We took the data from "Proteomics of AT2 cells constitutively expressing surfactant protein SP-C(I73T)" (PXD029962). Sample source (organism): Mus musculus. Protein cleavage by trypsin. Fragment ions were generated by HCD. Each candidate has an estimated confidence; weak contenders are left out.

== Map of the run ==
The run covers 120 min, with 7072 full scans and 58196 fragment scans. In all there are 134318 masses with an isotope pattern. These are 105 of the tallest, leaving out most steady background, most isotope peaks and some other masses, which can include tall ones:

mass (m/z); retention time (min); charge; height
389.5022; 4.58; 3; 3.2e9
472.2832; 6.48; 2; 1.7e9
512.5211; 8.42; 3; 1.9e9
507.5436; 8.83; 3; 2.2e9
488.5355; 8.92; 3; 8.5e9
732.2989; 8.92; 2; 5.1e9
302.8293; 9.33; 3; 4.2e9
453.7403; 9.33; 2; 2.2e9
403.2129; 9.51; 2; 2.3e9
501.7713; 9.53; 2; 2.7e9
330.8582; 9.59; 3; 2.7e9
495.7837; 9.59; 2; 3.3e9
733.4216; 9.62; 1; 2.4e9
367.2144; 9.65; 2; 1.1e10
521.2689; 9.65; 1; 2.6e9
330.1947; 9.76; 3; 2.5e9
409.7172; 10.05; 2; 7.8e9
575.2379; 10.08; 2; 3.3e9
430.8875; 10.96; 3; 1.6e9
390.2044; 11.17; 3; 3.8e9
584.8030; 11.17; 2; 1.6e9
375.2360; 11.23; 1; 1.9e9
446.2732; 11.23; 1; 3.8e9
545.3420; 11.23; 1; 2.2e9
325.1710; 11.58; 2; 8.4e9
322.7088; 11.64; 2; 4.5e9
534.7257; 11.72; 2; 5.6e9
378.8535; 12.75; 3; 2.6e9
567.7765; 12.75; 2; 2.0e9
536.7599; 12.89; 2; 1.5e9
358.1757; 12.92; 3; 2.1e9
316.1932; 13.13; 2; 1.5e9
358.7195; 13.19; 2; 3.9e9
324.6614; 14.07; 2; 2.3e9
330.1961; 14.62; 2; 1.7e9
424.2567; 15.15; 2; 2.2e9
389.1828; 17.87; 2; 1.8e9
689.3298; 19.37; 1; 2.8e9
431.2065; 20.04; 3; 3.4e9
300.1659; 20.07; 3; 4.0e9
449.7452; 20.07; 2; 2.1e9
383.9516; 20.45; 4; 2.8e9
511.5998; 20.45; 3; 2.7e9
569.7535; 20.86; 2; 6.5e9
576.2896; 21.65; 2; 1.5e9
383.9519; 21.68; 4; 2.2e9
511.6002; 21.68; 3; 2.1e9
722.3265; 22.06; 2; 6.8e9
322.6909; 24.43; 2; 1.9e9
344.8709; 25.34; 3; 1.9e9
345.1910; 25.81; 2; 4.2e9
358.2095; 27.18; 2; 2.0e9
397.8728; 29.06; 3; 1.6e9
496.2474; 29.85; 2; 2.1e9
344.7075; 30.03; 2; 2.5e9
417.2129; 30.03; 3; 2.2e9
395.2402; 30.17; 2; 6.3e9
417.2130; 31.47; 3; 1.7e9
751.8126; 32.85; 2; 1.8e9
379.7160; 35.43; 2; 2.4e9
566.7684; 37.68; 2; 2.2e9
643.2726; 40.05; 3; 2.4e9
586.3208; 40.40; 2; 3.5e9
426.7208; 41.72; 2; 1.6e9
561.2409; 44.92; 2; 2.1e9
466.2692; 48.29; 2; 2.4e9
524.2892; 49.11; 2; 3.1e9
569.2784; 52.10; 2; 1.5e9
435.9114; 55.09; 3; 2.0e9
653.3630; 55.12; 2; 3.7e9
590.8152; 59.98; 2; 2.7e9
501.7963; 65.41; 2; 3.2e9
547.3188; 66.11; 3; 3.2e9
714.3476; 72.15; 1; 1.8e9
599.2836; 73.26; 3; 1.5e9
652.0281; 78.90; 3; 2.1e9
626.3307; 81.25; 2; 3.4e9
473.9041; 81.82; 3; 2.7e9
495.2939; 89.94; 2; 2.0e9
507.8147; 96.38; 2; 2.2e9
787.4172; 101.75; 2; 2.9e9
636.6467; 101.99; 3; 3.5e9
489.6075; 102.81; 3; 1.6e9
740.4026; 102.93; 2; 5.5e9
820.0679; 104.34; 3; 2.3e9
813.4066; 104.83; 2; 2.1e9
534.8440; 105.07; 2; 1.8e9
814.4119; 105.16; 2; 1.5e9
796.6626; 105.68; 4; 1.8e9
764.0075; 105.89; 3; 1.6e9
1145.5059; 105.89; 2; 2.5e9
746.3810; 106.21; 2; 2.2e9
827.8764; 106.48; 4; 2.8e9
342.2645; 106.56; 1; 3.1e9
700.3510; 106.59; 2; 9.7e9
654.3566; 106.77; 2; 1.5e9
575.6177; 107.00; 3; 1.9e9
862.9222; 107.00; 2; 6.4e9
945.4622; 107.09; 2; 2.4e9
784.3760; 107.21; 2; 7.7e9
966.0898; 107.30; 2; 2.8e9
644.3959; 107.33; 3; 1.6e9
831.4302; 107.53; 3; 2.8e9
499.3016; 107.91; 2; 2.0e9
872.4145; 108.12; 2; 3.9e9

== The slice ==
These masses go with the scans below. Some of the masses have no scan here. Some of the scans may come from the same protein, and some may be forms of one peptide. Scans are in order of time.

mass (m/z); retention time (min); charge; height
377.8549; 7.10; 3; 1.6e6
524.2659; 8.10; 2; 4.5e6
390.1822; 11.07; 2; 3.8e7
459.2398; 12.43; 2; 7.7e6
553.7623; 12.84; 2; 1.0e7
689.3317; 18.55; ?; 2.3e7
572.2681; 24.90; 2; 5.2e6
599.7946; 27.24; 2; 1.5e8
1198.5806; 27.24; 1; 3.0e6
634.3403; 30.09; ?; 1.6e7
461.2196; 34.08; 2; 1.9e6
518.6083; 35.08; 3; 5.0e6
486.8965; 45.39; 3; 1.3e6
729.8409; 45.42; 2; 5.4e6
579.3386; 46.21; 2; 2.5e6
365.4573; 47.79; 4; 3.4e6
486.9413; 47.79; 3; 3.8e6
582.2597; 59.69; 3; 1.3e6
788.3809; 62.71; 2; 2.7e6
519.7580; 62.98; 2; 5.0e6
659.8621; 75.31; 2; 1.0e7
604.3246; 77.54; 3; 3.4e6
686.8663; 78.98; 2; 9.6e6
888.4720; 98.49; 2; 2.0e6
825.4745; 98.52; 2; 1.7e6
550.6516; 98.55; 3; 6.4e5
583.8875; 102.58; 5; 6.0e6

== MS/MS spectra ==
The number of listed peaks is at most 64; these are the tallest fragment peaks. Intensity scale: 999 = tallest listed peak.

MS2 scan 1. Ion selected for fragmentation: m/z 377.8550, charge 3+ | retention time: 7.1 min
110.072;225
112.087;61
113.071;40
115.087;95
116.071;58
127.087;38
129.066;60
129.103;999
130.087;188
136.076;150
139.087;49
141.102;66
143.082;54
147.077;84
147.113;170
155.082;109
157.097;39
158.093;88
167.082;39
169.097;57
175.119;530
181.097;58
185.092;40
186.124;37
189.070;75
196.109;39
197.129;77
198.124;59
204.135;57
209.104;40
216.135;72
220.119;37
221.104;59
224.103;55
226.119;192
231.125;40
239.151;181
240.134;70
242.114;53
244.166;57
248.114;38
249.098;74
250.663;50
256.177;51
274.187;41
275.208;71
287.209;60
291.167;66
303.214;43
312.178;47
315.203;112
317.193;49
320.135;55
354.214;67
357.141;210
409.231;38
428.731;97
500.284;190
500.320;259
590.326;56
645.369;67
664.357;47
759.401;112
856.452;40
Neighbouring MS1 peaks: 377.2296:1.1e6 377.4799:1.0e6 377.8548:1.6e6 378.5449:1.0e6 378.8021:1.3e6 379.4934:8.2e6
Sequences that fit:
1) MGSPGSDPQKK, probability 0.99
From: Isoform 2 of NHS-like protein 3 (Nhsl3, A2A7S8-2) (or a close relative)
Explained peaks:
* 147.113 = y1+
* 275.208 = y2+
* 500.320 = y4+
* 250.663 = y4++
* 759.401 = y7+
* 856.452 = y8+
* 428.731 = y8++
* 189.070 = b2+
* 129.103 = y1-H2O+
* 130.087 = y1-NH3+

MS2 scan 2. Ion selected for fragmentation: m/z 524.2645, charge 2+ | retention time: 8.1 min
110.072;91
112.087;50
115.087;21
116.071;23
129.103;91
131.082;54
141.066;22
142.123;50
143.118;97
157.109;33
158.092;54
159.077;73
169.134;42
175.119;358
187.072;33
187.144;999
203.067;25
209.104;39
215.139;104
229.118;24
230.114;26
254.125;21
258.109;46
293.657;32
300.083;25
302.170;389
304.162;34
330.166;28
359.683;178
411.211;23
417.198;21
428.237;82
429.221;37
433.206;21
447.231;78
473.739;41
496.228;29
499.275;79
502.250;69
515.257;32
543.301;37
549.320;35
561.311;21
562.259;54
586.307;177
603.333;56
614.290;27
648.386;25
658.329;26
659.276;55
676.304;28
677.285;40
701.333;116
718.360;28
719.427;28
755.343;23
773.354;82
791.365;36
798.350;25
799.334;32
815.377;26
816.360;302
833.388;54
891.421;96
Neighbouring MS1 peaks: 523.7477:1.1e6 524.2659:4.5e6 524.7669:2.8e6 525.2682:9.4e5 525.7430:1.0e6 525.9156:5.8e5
Sequences that fit:
1) TLDDSANRR, probability 0.99
From: Adenylosuccinate lyase (Adsl, P54822)
Explained peaks:
* 175.119 = y1+
* 603.333 = y5+
* 302.170 = y5++
* 718.360 = y6+
* 359.683 = y6++
* 833.388 = y7+
* 417.198 = y7++
* 473.739 = y8++
* 215.139 = b2+
* 330.166 = b3+
* 157.109 = y1-H2O+
* 158.092 = y1-NH3+
* 428.237 = y3-NH3+
* 499.275 = y4-NH3+
* 586.307 = y5-NH3+
* 293.657 = y5-NH3++
* 701.333 = y6-NH3+
* 815.377 = y7-H2O+
* 816.360 = y7-NH3+
* 187.144 = a2+
* 515.257 = precursor-H2O++
* 131.082 = internal-SA-CO
* 141.066 = internal-SA-H2O
* 159.077 = internal-SA
* 203.067 = internal-DS
* 229.118 = internal-LD
* 429.221 = internal-SANR
* 112.087 = immonium R-NH3

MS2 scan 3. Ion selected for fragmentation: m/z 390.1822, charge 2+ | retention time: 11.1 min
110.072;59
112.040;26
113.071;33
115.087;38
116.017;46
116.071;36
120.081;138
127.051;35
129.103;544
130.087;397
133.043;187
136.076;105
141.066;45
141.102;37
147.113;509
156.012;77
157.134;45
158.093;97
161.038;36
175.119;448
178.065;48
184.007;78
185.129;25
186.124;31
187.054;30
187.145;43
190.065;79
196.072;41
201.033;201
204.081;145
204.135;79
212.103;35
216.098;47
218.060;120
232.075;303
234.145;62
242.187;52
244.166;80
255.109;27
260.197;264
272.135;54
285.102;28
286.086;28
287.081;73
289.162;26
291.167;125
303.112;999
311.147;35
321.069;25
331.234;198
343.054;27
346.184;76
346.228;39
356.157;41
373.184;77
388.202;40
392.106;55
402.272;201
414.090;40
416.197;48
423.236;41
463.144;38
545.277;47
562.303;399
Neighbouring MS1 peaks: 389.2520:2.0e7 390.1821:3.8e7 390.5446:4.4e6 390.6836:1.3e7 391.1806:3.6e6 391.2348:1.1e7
Sequences that fit:
1) GC[Carbamidomethyl]C[Carbamidomethyl]AALK, probability 0.99
From: Putative adenosylhomocysteinase 3 (Ahcyl2, Q68FL4) (or a close relative)
Explained peaks:
* 147.113 = y1+
* 260.197 = y2+
* 331.234 = y3+
* 402.272 = y4+
* 562.303 = y5+
* 218.060 = b2+
* 129.103 = y1-H2O+
* 130.087 = y1-NH3+
* 242.187 = y2-H2O+
* 545.277 = y5-NH3+
* 190.065 = a2+
* 303.112 = internal-C[Carbamidomethyl]AA
* 392.106 = internal-C[Carbamidomethyl]C[Carbamidomethyl]A
* 416.197 = internal-C[Carbamidomethyl]AAL
* 463.144 = internal-C[Carbamidomethyl]C[Carbamidomethyl]AA
* 133.043 = immonium C(cam)

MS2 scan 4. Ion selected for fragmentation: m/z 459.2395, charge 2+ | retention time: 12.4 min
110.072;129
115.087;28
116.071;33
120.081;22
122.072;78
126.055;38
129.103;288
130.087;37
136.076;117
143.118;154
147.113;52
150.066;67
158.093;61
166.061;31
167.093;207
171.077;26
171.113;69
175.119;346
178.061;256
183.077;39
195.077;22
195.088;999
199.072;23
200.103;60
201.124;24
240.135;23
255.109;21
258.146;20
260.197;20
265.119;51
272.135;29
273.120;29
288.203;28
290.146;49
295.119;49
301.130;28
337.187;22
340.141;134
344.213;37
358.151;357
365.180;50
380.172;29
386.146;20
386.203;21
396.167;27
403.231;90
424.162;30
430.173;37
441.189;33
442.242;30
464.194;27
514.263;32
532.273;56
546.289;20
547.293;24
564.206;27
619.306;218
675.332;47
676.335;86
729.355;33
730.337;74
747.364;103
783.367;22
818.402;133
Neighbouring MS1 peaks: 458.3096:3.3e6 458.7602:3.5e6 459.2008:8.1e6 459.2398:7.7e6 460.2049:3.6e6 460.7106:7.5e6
Sequences that fit:
1) VAQSELDR, probability 0.99
From: ELMO domain-containing protein 2 (Elmod2, Q8BGF6)
Explained peaks:
* 175.119 = y1+
* 290.146 = y2+
* 403.231 = y3+
* 532.273 = y4+
* 619.306 = y5+
* 747.364 = y6+
* 818.402 = y7+
* 171.113 = b2+
* 386.203 = b4+
* 158.093 = y1-NH3+
* 272.135 = y2-H2O+
* 273.120 = y2-NH3+
* 514.263 = y4-H2O+
* 729.355 = y6-H2O+
* 730.337 = y6-NH3+
* 365.180 = y6-H2O++
* 143.118 = a2+

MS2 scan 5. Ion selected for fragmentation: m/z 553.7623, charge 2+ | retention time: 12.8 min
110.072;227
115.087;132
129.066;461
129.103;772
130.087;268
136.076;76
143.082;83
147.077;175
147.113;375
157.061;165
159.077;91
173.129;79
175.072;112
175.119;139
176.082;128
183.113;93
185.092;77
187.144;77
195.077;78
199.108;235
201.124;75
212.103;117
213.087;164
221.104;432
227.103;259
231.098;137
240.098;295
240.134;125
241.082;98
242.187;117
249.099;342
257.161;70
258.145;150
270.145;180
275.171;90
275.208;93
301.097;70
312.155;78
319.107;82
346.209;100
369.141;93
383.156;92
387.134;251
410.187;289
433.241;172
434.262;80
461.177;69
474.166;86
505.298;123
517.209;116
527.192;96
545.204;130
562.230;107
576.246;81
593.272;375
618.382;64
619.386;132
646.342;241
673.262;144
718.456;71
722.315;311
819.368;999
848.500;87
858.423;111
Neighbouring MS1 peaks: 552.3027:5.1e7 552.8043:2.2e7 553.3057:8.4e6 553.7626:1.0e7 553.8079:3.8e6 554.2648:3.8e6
Sequences that fit:
1) SSLPEC[Carbamidomethyl]SAQK, probability 0.90
From: a variant or close relative of Apoptotic chromatin condensation inducer in the nucleus (Acin1, Q9JIX8)
Explained peaks:
* 147.113 = y1+
* 275.171 = y2+
* 346.209 = y3+
* 433.241 = y4+
* 593.272 = y5+
* 722.315 = y6+
* 819.368 = y7+
* 410.187 = y7++
* 175.072 = b2+
* 129.103 = y1-H2O+
* 130.087 = y1-NH3+
* 257.161 = y2-H2O+
* 258.145 = y2-NH3+
* 576.246 = y5-NH3+
* 157.061 = b2-H2O+
* 270.145 = b3-H2O+
* 147.077 = a2+
* 301.097 = internal-C[Carbamidomethyl]SA-H2O
* 319.107 = internal-C[Carbamidomethyl]SA
* 387.134 = internal-PEC[Carbamidomethyl]
* 474.166 = internal-PEC[Carbamidomethyl]S
* 545.204 = internal-PEC[Carbamidomethyl]SA
* 673.262 = internal-PEC[Carbamidomethyl]SAQ

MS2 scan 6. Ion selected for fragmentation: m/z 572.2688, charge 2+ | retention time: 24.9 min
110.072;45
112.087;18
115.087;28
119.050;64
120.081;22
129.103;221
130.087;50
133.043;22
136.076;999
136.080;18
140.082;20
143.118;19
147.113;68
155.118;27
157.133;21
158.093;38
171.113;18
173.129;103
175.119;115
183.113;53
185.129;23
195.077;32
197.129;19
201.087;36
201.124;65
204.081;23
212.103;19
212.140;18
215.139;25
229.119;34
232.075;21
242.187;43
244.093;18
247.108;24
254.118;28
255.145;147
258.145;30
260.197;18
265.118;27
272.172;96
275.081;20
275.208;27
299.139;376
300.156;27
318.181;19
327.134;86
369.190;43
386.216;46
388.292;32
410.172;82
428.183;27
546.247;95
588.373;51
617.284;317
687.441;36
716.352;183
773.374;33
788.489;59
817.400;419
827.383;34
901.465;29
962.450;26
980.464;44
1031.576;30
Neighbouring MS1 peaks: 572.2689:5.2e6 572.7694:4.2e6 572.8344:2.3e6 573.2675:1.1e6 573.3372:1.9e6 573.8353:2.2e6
Sequences that fit:
1) YYTVAC[Carbamidomethyl]NPR, probability 0.99
From: Eosinophil cationic-type ribonuclease 3 (Ear3, O35290) (or a close relative)
Explained peaks:
* 175.119 = y1+
* 272.172 = y2+
* 386.216 = y3+
* 546.247 = y4+
* 617.284 = y5+
* 716.352 = y6+
* 817.400 = y7+
* 980.464 = y8+
* 327.134 = b2+
* 428.183 = b3+
* 158.093 = y1-NH3+
* 255.145 = y2-NH3+
* 369.190 = y3-NH3+
* 962.450 = y8-H2O+
* 410.172 = b3-H2O+
* 299.139 = a2+
* 143.118 = internal-VA-CO
* 171.113 = internal-VA
* 173.129 = internal-TV-CO
* 183.113 = internal-TV-H2O
* 201.124 = internal-TV
* 204.081 = internal-AC[Carbamidomethyl]-CO
* 212.103 = internal-NP
* 232.075 = internal-AC[Carbamidomethyl]
* 247.108 = internal-YT-H2O
* 265.118 = internal-YT
* 275.081 = internal-C[Carbamidomethyl]N
* 112.087 = immonium R-NH3
* 133.043 = immonium C(cam)
* 136.076 = immonium Y

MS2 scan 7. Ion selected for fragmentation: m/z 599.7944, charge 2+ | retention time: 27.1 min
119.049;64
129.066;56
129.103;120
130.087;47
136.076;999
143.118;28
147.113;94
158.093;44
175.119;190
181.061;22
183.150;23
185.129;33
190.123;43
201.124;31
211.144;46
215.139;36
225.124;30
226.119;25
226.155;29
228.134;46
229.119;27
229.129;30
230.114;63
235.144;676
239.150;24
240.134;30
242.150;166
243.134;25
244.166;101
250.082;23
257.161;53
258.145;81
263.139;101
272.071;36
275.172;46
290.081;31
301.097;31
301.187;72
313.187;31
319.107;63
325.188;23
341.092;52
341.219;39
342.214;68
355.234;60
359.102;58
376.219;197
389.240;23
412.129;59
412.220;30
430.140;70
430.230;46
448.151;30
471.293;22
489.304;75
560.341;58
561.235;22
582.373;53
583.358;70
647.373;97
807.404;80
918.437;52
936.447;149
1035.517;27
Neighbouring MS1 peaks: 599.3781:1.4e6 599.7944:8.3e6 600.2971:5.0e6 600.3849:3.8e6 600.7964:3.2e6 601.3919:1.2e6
Sequences that fit:
1) YVEC[Carbamidomethyl]SALTQK, probability 0.99
From: Cell division control protein 42 homolog (Cdc42, P60766) (or a close relative)
Explained peaks:
* 147.113 = y1+
* 275.172 = y2+
* 376.219 = y3+
* 489.304 = y4+
* 560.341 = y5+
* 647.373 = y6+
* 807.404 = y7+
* 936.447 = y8+
* 1035.517 = y9+
* 263.139 = b2+
* 129.103 = y1-H2O+
* 130.087 = y1-NH3+
* 257.161 = y2-H2O+
* 258.145 = y2-NH3+
* 471.293 = y4-H2O+
* 918.437 = y8-H2O+
* 235.144 = a2+
* 185.129 = internal-AL
* 201.124 = internal-VE-CO
* 215.139 = internal-LT
* 229.119 = internal-VE
* 230.114 = internal-TQ
* 272.071 = internal-EC[Carbamidomethyl]-H2O
* 290.081 = internal-EC[Carbamidomethyl]
* 301.097 = internal-C[Carbamidomethyl]SA-H2O
* 319.107 = internal-C[Carbamidomethyl]SA
* 448.151 = internal-EC[Carbamidomethyl]SA
* 136.076 = immonium Y

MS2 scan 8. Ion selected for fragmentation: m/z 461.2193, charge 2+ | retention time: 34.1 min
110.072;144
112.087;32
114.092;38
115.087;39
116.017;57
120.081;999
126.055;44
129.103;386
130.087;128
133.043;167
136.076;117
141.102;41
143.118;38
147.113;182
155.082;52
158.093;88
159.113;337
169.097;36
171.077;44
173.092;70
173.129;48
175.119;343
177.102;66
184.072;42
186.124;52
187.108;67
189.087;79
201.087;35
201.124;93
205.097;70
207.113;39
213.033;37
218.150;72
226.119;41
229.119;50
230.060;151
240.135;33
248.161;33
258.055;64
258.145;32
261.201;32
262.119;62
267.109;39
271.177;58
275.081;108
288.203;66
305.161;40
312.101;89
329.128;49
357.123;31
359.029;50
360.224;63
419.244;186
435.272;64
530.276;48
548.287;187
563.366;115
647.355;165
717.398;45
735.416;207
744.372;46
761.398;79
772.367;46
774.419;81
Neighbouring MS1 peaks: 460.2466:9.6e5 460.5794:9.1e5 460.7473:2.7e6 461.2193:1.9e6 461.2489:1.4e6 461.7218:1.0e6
Sequences that fit:
1) C[Carbamidomethyl]NVEMLR, probability 0.99
From: Eosinophil cationic-type ribonuclease 3 (Ear3, O35290)
Explained peaks:
* 175.119 = y1+
* 288.203 = y2+
* 419.244 = y3+
* 548.287 = y4+
* 647.355 = y5+
* 761.398 = y6+
* 275.081 = b2+
* 158.093 = y1-NH3+
* 271.177 = y2-NH3+
* 530.276 = y4-H2O+
* 744.372 = y6-NH3+
* 258.055 = b2-NH3+
* 357.123 = b3-NH3+
* 133.043 = a1+
* 112.087 = immonium R-NH3

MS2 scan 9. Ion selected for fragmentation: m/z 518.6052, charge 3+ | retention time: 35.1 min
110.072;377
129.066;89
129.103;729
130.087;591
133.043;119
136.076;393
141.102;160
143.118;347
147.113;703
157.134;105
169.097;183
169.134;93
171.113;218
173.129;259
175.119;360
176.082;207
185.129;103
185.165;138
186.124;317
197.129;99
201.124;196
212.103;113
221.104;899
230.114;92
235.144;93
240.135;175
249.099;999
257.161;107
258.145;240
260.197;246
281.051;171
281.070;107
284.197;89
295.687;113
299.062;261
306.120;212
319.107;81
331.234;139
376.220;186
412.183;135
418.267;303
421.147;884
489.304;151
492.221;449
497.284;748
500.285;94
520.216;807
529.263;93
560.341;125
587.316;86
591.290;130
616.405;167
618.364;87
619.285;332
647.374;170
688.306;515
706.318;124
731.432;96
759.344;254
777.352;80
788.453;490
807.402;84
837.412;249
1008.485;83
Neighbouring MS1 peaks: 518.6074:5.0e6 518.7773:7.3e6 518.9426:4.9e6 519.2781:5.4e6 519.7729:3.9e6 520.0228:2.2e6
Compared with scan 7, this peptide measures about 355.22 Da heavier. The peaks in common include scan 7's y1+, y3+, y4+, y5+, y6+ and y7+. Shifted by that mass: that scan's b2+ to 618.364 (b5+ here).
Sequences that fit:
1) AVK[Carbamidomethyl]YVEC[Carbamidomethyl]SALTQK, probability 0.65
2) [Carbamidomethyl]-AVKYVEC[Carbamidomethyl]SALTQK, probability 0.10
These differ only in where the modification sits.
From: Cell division control protein 42 homolog (Cdc42, P60766), if the peptide is right
Explained peaks (top candidate):
* 147.113 = y1+
* 376.220 = y3+
* 489.304 = y4+
* 560.341 = y5+
* 647.374 = y6+
* 807.402 = y7+
* 171.113 = b2+
* 618.364 = b5+
* 129.103 = y1-H2O+
* 130.087 = y1-NH3+
* 257.161 = y2-H2O+
* 258.145 = y2-NH3+
* 143.118 = a2+
* 319.107 = internal-C[Carbamidomethyl]SA
* 133.043 = immonium C(cam)
* 136.076 = immonium Y

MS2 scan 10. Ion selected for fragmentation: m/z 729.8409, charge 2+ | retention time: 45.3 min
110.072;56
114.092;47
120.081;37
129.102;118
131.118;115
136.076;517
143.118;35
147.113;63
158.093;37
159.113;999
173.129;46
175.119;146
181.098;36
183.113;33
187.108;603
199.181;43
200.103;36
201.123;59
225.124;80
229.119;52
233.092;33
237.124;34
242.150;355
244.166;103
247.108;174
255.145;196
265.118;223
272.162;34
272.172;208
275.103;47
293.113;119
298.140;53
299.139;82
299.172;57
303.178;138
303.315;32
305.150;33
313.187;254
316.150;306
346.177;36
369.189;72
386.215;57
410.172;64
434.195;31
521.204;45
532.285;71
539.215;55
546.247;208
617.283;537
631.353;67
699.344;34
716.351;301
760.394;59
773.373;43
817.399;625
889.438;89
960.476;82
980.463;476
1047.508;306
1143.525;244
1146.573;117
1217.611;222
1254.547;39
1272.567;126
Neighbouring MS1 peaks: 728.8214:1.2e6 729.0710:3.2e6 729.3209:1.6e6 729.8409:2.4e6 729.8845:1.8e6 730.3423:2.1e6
Relative to scan 6, the neutral mass is about 315.14 Da heavier. Shared peaks include scan 6's y1+, y2+, y3+, y4+, y5+, y6+, y7+ and y8+.
Sequences that fit:
1) SVEYYTVAC[Carbamidomethyl]NPR, probability 0.99
From: Eosinophil cationic-type ribonuclease 3 (Ear3, O35290)
Explained peaks:
* 175.119 = y1+
* 272.172 = y2+
* 386.215 = y3+
* 546.247 = y4+
* 617.283 = y5+
* 716.351 = y6+
* 817.399 = y7+
* 980.463 = y8+
* 1143.525 = y9+
* 1272.567 = y10+
* 187.108 = b2+
* 316.150 = b3+
* 158.093 = y1-NH3+
* 255.145 = y2-NH3+
* 369.189 = y3-NH3+
* 1254.547 = y10-H2O+
* 298.140 = b3-H2O+
* 159.113 = a2+
* 173.129 = internal-TV-CO
* 183.113 = internal-TV-H2O
* 201.123 = internal-TV
* 229.119 = internal-VE
* 237.124 = internal-YT-CO
* 247.108 = internal-YT-H2O
* 265.118 = internal-YT
* 272.162 = internal-TVA
* 275.103 = internal-EY-H2O
* 293.113 = internal-EY
* 136.076 = immonium Y

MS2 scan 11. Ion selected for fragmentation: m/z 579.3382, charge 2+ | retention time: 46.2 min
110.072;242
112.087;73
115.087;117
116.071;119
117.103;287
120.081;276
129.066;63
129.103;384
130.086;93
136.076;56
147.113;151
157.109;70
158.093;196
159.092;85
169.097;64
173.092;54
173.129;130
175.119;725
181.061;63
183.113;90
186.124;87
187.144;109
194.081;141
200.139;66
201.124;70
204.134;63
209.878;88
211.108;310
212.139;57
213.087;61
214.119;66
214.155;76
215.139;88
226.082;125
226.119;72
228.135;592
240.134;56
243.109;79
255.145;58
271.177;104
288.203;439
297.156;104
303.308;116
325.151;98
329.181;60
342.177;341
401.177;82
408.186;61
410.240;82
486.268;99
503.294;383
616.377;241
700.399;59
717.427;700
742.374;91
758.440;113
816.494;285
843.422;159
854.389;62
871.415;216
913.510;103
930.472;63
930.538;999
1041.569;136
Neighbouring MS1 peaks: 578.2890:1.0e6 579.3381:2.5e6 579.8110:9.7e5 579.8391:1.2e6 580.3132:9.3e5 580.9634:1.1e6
Sequences that fit:
1) VQNVTISQIR, probability 0.99
From: Cytosolic endo-beta-N-acetylglucosaminidase (Engase, Q8BX80)
Explained peaks:
* 175.119 = y1+
* 288.203 = y2+
* 503.294 = y4+
* 616.377 = y5+
* 717.427 = y6+
* 816.494 = y7+
* 930.538 = y8+
* 228.135 = b2+
* 342.177 = b3+
* 157.109 = y1-H2O+
* 158.093 = y1-NH3+
* 271.177 = y2-NH3+
* 486.268 = y4-NH3+
* 700.399 = y6-NH3+
* 913.510 = y8-NH3+
* 1041.569 = y9-NH3+
* 211.108 = b2-NH3+
* 325.151 = b3-NH3+
* 200.139 = a2+
* 173.129 = internal-VT-CO
* 183.113 = internal-VT-H2O
* 186.124 = internal-NV-CO
* 187.144 = internal-TI-CO
* 201.124 = internal-VT
* 214.119 = internal-NV
* 215.139 = internal-TI
* 243.109 = internal-QN
* 329.181 = internal-ISQ
* 112.087 = immonium R-NH3

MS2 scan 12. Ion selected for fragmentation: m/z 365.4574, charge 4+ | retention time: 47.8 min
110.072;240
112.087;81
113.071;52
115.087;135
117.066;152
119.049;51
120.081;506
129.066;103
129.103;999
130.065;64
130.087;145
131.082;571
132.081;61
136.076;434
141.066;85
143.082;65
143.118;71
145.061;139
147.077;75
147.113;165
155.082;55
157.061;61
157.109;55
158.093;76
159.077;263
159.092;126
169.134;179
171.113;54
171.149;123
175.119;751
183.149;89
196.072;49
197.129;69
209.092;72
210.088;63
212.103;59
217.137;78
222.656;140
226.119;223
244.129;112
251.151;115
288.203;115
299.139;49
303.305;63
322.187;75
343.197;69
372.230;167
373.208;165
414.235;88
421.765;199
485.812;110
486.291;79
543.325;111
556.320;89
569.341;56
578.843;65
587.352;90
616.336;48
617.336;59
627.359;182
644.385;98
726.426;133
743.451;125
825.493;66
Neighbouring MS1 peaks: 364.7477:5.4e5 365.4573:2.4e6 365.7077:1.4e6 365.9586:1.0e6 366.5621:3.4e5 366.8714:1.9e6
Sequences that fit:
1) GSSAADKVVAEIRR, probability 0.99
From: Peroxisomal multifunctional enzyme type 2 (Hsd17b4, P51660)
Explained peaks:
* 175.119 = y1+
* 222.656 = y3++
* 644.385 = y5+
* 743.451 = y6+
* 372.230 = y6++
* 421.765 = y7++
* 485.812 = y8++
* 543.325 = y9++
* 578.843 = y10++
* 145.061 = b2+
* 157.109 = y1-H2O+
* 158.093 = y1-NH3+
* 556.320 = y4-NH3+
* 627.359 = y5-NH3+
* 726.426 = y6-NH3+
* 825.493 = y7-NH3+
* 117.066 = a2+
* 343.197 = internal-DKV
* 414.235 = internal-ADKV
* 112.087 = immonium R-NH3

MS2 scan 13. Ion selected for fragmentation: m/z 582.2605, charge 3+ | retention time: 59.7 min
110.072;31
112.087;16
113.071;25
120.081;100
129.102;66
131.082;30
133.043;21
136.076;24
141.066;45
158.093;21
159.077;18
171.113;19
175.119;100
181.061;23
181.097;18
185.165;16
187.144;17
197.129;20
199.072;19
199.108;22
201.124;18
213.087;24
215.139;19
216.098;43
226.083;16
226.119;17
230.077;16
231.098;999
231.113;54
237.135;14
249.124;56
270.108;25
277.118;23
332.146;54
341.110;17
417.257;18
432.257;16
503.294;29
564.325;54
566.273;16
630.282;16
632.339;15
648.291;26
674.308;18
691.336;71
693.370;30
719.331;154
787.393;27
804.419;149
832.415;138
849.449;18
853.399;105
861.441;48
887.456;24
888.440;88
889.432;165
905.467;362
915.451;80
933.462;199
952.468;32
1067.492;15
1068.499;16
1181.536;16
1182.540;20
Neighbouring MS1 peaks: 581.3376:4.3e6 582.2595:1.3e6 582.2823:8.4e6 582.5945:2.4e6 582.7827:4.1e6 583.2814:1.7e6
Sequences that fit:
1) GTEFENDVC[Carbamidomethyl]EFNKR, probability 0.99
From: Dynein, axonemal, heavy chain 9 (Dnah9, B1AR51)
Explained peaks:
* 175.119 = y1+
* 417.257 = y3+
* 564.325 = y4+
* 693.370 = y5+
* 853.399 = y6+
* 952.468 = y7+
* 1067.492 = y8+
* 1181.536 = y9+
* 159.077 = b2+
* 158.093 = y1-NH3+
* 141.066 = b2-H2O+
* 270.108 = b3-H2O+
* 131.082 = a2+
* 112.087 = immonium R-NH3
* 120.081 = immonium F
* 133.043 = immonium C(cam)
* 1068.499 = y8+ isotope
* 1182.540 = y9+ isotope

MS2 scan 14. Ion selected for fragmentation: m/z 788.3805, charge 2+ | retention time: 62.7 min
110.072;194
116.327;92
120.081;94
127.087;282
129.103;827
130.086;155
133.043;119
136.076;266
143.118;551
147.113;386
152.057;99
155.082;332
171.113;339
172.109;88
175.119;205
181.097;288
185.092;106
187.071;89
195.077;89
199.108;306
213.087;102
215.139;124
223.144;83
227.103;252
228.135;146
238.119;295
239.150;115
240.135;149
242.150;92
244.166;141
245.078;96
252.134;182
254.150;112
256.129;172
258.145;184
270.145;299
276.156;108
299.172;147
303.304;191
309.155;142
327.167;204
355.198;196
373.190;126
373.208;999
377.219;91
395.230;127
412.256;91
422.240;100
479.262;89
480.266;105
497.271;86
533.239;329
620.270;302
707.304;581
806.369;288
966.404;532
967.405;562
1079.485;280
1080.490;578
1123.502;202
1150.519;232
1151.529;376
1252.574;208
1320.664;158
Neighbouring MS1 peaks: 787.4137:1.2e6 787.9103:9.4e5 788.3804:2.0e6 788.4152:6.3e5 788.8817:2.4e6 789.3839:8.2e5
Sequences that fit:
1) GLGPTALC[Carbamidomethyl]VSSC[Carbamidomethyl]PEK, probability 0.99
From: Choline transporter-like protein 3 (Slc44a3, Q921V7)
Explained peaks:
* 147.113 = y1+
* 276.156 = y2+
* 373.208 = y3+
* 533.239 = y4+
* 620.270 = y5+
* 707.304 = y6+
* 806.369 = y7+
* 966.404 = y8+
* 1079.485 = y9+
* 1150.519 = y10+
* 171.113 = b2+
* 228.135 = b3+
* 497.271 = b6+
* 129.103 = y1-H2O+
* 130.086 = y1-NH3+
* 258.145 = y2-H2O+
* 355.198 = y3-H2O+
* 479.262 = b6-H2O+
* 143.118 = a2+
* 238.119 = internal-GPT-H2O
* 252.134 = internal-PTA-H2O
* 256.129 = internal-GPT
* 270.145 = internal-PTA
* 327.167 = internal-GPTA
* 373.190 = internal-LC[Carbamidomethyl]V
* 133.043 = immonium C(cam)
* 967.405 = y8+ isotope

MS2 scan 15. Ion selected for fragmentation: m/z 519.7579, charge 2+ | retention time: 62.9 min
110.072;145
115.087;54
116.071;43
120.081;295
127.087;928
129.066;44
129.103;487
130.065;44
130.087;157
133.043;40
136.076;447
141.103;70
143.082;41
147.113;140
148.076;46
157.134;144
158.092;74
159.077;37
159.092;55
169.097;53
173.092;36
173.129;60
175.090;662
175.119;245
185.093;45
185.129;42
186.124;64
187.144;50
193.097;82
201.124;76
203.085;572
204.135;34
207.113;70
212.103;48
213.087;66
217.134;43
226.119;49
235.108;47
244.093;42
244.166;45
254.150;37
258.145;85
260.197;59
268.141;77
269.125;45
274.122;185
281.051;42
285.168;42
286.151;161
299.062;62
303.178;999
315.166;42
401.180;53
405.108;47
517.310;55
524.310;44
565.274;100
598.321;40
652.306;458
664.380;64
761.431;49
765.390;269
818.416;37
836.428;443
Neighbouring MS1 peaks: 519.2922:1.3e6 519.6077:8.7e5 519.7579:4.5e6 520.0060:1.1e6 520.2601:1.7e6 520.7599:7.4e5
Sequences that fit:
1) AMALSFDQR, probability 0.99
From: Lipopolysaccharide-responsive and beige-like anchor protein (Lrba, Q9ESE1)
Explained peaks:
* 175.119 = y1+
* 303.178 = y2+
* 565.274 = y4+
* 652.306 = y5+
* 765.390 = y6+
* 836.428 = y7+
* 203.085 = b2+
* 274.122 = b3+
* 158.092 = y1-NH3+
* 285.168 = y2-H2O+
* 286.151 = y2-NH3+
* 401.180 = y3-NH3+
* 818.416 = y7-H2O+
* 175.090 = a2+
* 157.134 = internal-AL-CO
* 173.129 = internal-LS-CO
* 185.129 = internal-AL
* 201.124 = internal-LS
* 207.113 = internal-SF-CO
* 235.108 = internal-SF
* 244.093 = internal-DQ
* 120.081 = immonium F

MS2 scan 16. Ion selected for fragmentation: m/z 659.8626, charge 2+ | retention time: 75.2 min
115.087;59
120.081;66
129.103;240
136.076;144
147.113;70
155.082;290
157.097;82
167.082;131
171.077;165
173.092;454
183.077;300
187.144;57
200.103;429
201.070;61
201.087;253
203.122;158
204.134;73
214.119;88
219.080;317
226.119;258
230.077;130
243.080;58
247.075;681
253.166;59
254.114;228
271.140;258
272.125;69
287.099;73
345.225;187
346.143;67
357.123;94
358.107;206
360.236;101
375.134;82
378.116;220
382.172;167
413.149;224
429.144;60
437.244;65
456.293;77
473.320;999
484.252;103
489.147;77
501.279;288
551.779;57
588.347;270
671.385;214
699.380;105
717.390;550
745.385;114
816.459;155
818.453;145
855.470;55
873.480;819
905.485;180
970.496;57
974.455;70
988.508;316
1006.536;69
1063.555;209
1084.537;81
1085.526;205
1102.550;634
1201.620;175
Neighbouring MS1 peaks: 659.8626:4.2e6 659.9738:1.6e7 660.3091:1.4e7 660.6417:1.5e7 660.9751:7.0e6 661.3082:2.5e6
Sequences that fit:
1) VGVGTSFGLPQTR, probability 0.99
From: Lipopolysaccharide-responsive and beige-like anchor protein (Lrba, Q9ESE1)
Explained peaks:
* 501.279 = y4+
* 671.385 = y6+
* 905.485 = y8+
* 1006.536 = y9+
* 1063.555 = y10+
* 157.097 = b2+
* 484.252 = y4-NH3+
* 129.103 = a2+
* 120.081 = immonium F
Apparently also in the isolation window: EAAQMDMVNDGVEDLRGK/3 at m/z 659.97, with y1+ 147.113, b2+ 201.087, y2+ 204.134, b3+ 272.125, y3+ 360.236, y4+ 473.320, y5+ 588.347, y6+ 717.390, y7+ 816.459, y8+ 873.480, y9+ 988.508, y10+ 1102.550, y11+ 1201.620

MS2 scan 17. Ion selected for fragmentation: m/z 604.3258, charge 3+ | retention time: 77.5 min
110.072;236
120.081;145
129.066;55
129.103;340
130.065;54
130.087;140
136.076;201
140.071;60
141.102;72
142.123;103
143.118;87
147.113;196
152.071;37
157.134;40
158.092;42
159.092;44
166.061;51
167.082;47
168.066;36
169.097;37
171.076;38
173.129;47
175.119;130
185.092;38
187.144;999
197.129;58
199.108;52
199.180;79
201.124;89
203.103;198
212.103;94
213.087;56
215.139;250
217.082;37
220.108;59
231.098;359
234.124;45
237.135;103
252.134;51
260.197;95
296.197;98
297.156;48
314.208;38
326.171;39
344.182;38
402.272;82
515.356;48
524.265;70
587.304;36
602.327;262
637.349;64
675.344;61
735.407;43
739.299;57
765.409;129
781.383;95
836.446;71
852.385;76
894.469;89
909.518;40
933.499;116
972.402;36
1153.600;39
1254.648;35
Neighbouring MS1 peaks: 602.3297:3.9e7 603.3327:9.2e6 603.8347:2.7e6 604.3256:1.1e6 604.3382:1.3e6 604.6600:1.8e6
Sequences that fit:
1) TLTEITDQEHQIAALK, probability 0.90
From: Tektin-4 (Tekt4, Q149S1)
Explained peaks:
* 147.113 = y1+
* 260.197 = y2+
* 402.272 = y4+
* 515.356 = y5+
* 909.518 = y8+
* 215.139 = b2+
* 129.103 = y1-H2O+
* 130.087 = y1-NH3+
* 314.208 = y3-NH3+
* 197.129 = b2-H2O+
* 187.144 = a2+
* 326.171 = internal-LTE-H2O
* 344.182 = internal-LTE
* 110.072 = immonium H
Apparently also in the isolation window: SSTPAQLAFMR/2 at m/z 604.81, with y1+ 175.119, y4+ 524.265, y5+ 637.349, y6+ 765.409, y7+ 836.446, y8+ 933.499

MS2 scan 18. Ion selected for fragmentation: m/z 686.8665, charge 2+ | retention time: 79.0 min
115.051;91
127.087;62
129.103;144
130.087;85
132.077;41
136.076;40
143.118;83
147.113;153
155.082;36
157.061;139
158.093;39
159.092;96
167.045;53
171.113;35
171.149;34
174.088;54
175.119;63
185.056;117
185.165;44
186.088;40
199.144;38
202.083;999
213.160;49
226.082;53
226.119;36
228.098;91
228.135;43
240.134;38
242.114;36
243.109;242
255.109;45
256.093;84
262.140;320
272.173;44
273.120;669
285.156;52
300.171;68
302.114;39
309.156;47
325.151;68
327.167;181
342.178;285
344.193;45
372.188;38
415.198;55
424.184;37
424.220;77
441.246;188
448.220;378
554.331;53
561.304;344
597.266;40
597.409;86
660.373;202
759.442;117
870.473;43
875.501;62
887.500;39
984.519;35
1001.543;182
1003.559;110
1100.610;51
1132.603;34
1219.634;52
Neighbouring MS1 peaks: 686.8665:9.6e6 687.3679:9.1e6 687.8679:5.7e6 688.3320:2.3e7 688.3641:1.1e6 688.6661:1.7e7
Sequences that fit:
1) SNAVNQVVLWDK, probability 0.99
From: Adipocyte-related X-chromosome expressed sequence 1 (Arxes1, C0HK79)
Explained peaks:
* 147.113 = y1+
* 262.140 = y2+
* 448.220 = y3+
* 561.304 = y4+
* 660.373 = y5+
* 759.442 = y6+
* 887.500 = y7+
* 1001.543 = y8+
* 1100.610 = y9+
* 202.083 = b2+
* 273.120 = b3+
* 372.188 = b4+
* 129.103 = y1-H2O+
* 130.087 = y1-NH3+
* 870.473 = y7-NH3+
* 984.519 = y8-NH3+
* 185.056 = b2-NH3+
* 255.109 = b3-H2O+
* 256.093 = b3-NH3+
* 597.266 = b6-NH3+
* 174.088 = a2+
* 344.193 = a4+
* 143.118 = internal-AV-CO
* 158.093 = internal-NA-CO
* 171.113 = internal-AV
* 171.149 = internal-VV-CO
* 185.165 = internal-VL-CO
* 186.088 = internal-NA
* 199.144 = internal-VV
* 213.160 = internal-VL
* 228.135 = internal-QV
* 243.109 = internal-NQ
* 285.156 = internal-NAV
* 300.171 = internal-LW
* 302.114 = internal-WD
* 342.178 = internal-VNQ
* 415.198 = internal-LWD
* 441.246 = internal-VNQV
* 159.092 = immonium W

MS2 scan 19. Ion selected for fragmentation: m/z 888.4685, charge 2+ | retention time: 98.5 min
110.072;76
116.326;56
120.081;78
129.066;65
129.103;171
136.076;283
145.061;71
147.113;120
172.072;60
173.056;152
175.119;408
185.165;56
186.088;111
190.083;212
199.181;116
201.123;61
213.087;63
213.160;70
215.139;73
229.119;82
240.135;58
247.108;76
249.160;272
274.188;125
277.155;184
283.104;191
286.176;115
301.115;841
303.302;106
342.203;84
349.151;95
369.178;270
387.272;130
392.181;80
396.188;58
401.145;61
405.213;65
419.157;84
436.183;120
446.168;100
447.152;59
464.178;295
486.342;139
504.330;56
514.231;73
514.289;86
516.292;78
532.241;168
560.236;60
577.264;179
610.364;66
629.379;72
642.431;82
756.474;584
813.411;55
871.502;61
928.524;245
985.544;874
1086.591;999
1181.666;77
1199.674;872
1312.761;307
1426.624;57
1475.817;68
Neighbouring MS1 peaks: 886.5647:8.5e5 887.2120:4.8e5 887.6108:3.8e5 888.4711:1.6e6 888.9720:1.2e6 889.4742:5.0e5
Sequences that fit:
1) DGQYLLTGGDNGVVIVR, probability 0.99
From: Lipopolysaccharide-responsive and beige-like anchor protein (Lrba, Q9ESE1)
Explained peaks:
* 175.119 = y1+
* 274.188 = y2+
* 387.272 = y3+
* 486.342 = y4+
* 642.431 = y6+
* 756.474 = y7+
* 871.502 = y8+
* 928.524 = y9+
* 985.544 = y10+
* 1086.591 = y11+
* 1199.674 = y12+
* 1312.761 = y13+
* 1475.817 = y14+
* 173.056 = b2+
* 301.115 = b3+
* 464.178 = b4+
* 577.264 = b5+
* 1181.666 = y12-H2O+
* 283.104 = b3-H2O+
* 446.168 = b4-H2O+
* 447.152 = b4-NH3+
* 560.236 = b5-NH3+
* 145.061 = a2+
* 436.183 = a4+
* 172.072 = internal-NG
* 185.165 = internal-VI-CO
* 186.088 = internal-GQ
* 213.160 = internal-VI
* 215.139 = internal-LT
* 249.160 = internal-YL-CO
* 277.155 = internal-YL
* 349.151 = internal-GQY
* 405.213 = internal-QYL
* 136.076 = immonium Y

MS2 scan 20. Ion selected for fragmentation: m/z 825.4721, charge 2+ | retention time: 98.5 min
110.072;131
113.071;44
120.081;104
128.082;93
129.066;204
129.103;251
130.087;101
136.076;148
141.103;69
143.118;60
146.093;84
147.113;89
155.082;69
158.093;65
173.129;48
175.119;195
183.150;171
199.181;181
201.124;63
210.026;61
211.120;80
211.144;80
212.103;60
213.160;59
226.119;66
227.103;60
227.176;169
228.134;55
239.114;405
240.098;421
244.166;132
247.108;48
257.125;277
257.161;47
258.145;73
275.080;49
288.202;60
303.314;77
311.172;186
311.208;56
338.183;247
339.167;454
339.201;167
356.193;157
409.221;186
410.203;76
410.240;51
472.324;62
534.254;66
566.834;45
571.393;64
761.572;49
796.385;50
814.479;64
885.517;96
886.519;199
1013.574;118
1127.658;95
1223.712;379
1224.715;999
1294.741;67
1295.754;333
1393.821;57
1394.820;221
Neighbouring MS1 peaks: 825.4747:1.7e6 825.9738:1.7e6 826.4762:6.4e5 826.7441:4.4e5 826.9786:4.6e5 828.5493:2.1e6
Sequences that fit:
1) QQVAPLQANEVALLR, probability 0.99
From: Dynein, axonemal, heavy chain 9 (Dnah9, B1AR51)
Explained peaks:
* 175.119 = y1+
* 288.202 = y2+
* 472.324 = y4+
* 571.393 = y5+
* 814.479 = y7+
* 885.517 = y8+
* 1013.574 = y9+
* 1223.712 = y11+
* 1294.741 = y12+
* 1393.821 = y13+
* 257.125 = b2+
* 356.193 = b3+
* 158.093 = y1-NH3+
* 239.114 = b2-H2O+
* 240.098 = b2-NH3+
* 338.183 = b3-H2O+
* 339.167 = b3-NH3+
* 409.221 = b4-H2O+
* 410.203 = b4-NH3+
* 339.201 = internal-PLQ
* 410.240 = internal-APLQ

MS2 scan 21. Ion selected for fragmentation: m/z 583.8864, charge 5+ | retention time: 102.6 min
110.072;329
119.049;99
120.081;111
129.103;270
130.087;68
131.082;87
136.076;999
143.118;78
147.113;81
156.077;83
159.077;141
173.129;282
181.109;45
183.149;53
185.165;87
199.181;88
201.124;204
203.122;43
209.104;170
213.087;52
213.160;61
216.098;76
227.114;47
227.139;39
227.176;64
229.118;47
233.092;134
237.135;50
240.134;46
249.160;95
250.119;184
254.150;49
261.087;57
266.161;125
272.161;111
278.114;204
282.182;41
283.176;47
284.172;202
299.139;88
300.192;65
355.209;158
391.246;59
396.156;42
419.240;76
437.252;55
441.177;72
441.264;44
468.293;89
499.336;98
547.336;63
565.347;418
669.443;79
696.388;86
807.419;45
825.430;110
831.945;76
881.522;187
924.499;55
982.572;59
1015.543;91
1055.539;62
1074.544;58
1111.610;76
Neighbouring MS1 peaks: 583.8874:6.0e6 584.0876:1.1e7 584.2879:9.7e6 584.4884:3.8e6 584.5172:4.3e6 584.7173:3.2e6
Sequences that fit:
1) TGLYNYYDDEKEKLQMVEMPLAHK, probability 0.90
From: Serpin H1 (Serpinh1, P19324)
Explained peaks:
* 147.113 = y1+
* 284.172 = y2+
* 355.209 = y3+
* 468.293 = y4+
* 565.347 = y5+
* 283.176 = y5++
* 696.388 = y6+
* 825.430 = y7+
* 924.499 = y8+
* 1055.539 = y9+
* 159.077 = b2+
* 272.161 = b3+
* 129.103 = y1-H2O+
* 130.087 = y1-NH3+
* 266.161 = y2-H2O+
* 807.419 = y7-H2O+
* 254.150 = b3-H2O+
* 131.082 = a2+
* 181.109 = internal-AH-CO
* 209.104 = internal-AH
* 229.118 = internal-VE
* 250.119 = internal-YN-CO
* 278.114 = internal-YN
* 282.182 = internal-PLA
* 419.240 = internal-PLAH
* 441.177 = internal-YNY
* 110.072 = immonium H
* 136.076 = immonium Y
Apparently also in the isolation window: TVVILIETPDGIPVKR/3 at m/z 584.02, with b2+ 201.124, b3+ 300.192, y4+ 499.336, y6+ 669.443, y8+ 881.522, y9+ 982.572, y10+ 1111.610

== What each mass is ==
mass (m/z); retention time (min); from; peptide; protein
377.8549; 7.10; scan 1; MGSPGSDPQKK; Nhsl3 (or a close relative)
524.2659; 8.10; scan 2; TLDDSANRR; Adsl
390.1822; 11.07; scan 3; GC[Carbamidomethyl]C[Carbamidomethyl]AALK; Ahcyl2 (or a close relative)
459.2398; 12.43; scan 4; VAQSELDR; Elmod2
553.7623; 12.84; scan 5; SSLPEC[Carbamidomethyl]SAQK; a variant or close relative of Acin1
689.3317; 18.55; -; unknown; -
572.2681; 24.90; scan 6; YYTVAC[Carbamidomethyl]NPR; Ear3 (or a close relative)
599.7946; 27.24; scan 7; YVEC[Carbamidomethyl]SALTQK; Cdc42 (or a close relative)
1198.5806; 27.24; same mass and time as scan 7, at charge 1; YVEC[Carbamidomethyl]SALTQK; Cdc42 (or a close relative)
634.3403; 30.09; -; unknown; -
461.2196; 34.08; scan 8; C[Carbamidomethyl]NVEMLR; Ear3
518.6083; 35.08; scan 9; AVK[Carbamidomethyl]YVEC[Carbamidomethyl]SALTQK (uncertain); Cdc42, if the peptide is right
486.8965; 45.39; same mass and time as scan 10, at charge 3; SVEYYTVAC[Carbamidomethyl]NPR; Ear3
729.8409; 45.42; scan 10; SVEYYTVAC[Carbamidomethyl]NPR; Ear3
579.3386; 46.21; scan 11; VQNVTISQIR; Engase
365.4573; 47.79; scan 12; GSSAADKVVAEIRR; Hsd17b4
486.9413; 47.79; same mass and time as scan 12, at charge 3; GSSAADKVVAEIRR; Hsd17b4
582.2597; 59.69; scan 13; GTEFENDVC[Carbamidomethyl]EFNKR; Dnah9
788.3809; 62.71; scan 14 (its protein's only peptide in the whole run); GLGPTALC[Carbamidomethyl]VSSC[Carbamidomethyl]PEK; Slc44a3 (rests on one peptide)
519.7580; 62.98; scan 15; AMALSFDQR; Lrba
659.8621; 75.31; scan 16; VGVGTSFGLPQTR; Lrba
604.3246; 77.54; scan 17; TLTEITDQEHQIAALK; Tekt4
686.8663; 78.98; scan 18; SNAVNQVVLWDK; Arxes1
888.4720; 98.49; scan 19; DGQYLLTGGDNGVVIVR; Lrba
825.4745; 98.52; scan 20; QQVAPLQANEVALLR; Dnah9
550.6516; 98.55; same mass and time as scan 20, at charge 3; QQVAPLQANEVALLR; Dnah9
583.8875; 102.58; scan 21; TGLYNYYDDEKEKLQMVEMPLAHK; Serpinh1

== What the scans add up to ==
- Scans 6, 8 and 10: 3 peptides of Eosinophil cationic-type ribonuclease 3 (Ear3, O35290). These scans cover residues 47-53 and 126-137 of its 156 residues. 1 of the peptides could also come from a close relative.
- Scans 13 and 20: 2 peptides of Dynein, axonemal, heavy chain 9 (Dnah9, B1AR51). These scans cover residues 503-516 and 1208-1222 of its 4484 residues.
- Scans 15, 16 and 19: 3 peptides of Lipopolysaccharide-responsive and beige-like anchor protein (Lrba, Q9ESE1). These scans cover residues 2176-2188, 2783-2799 and 2819-2827 of its 2856 residues.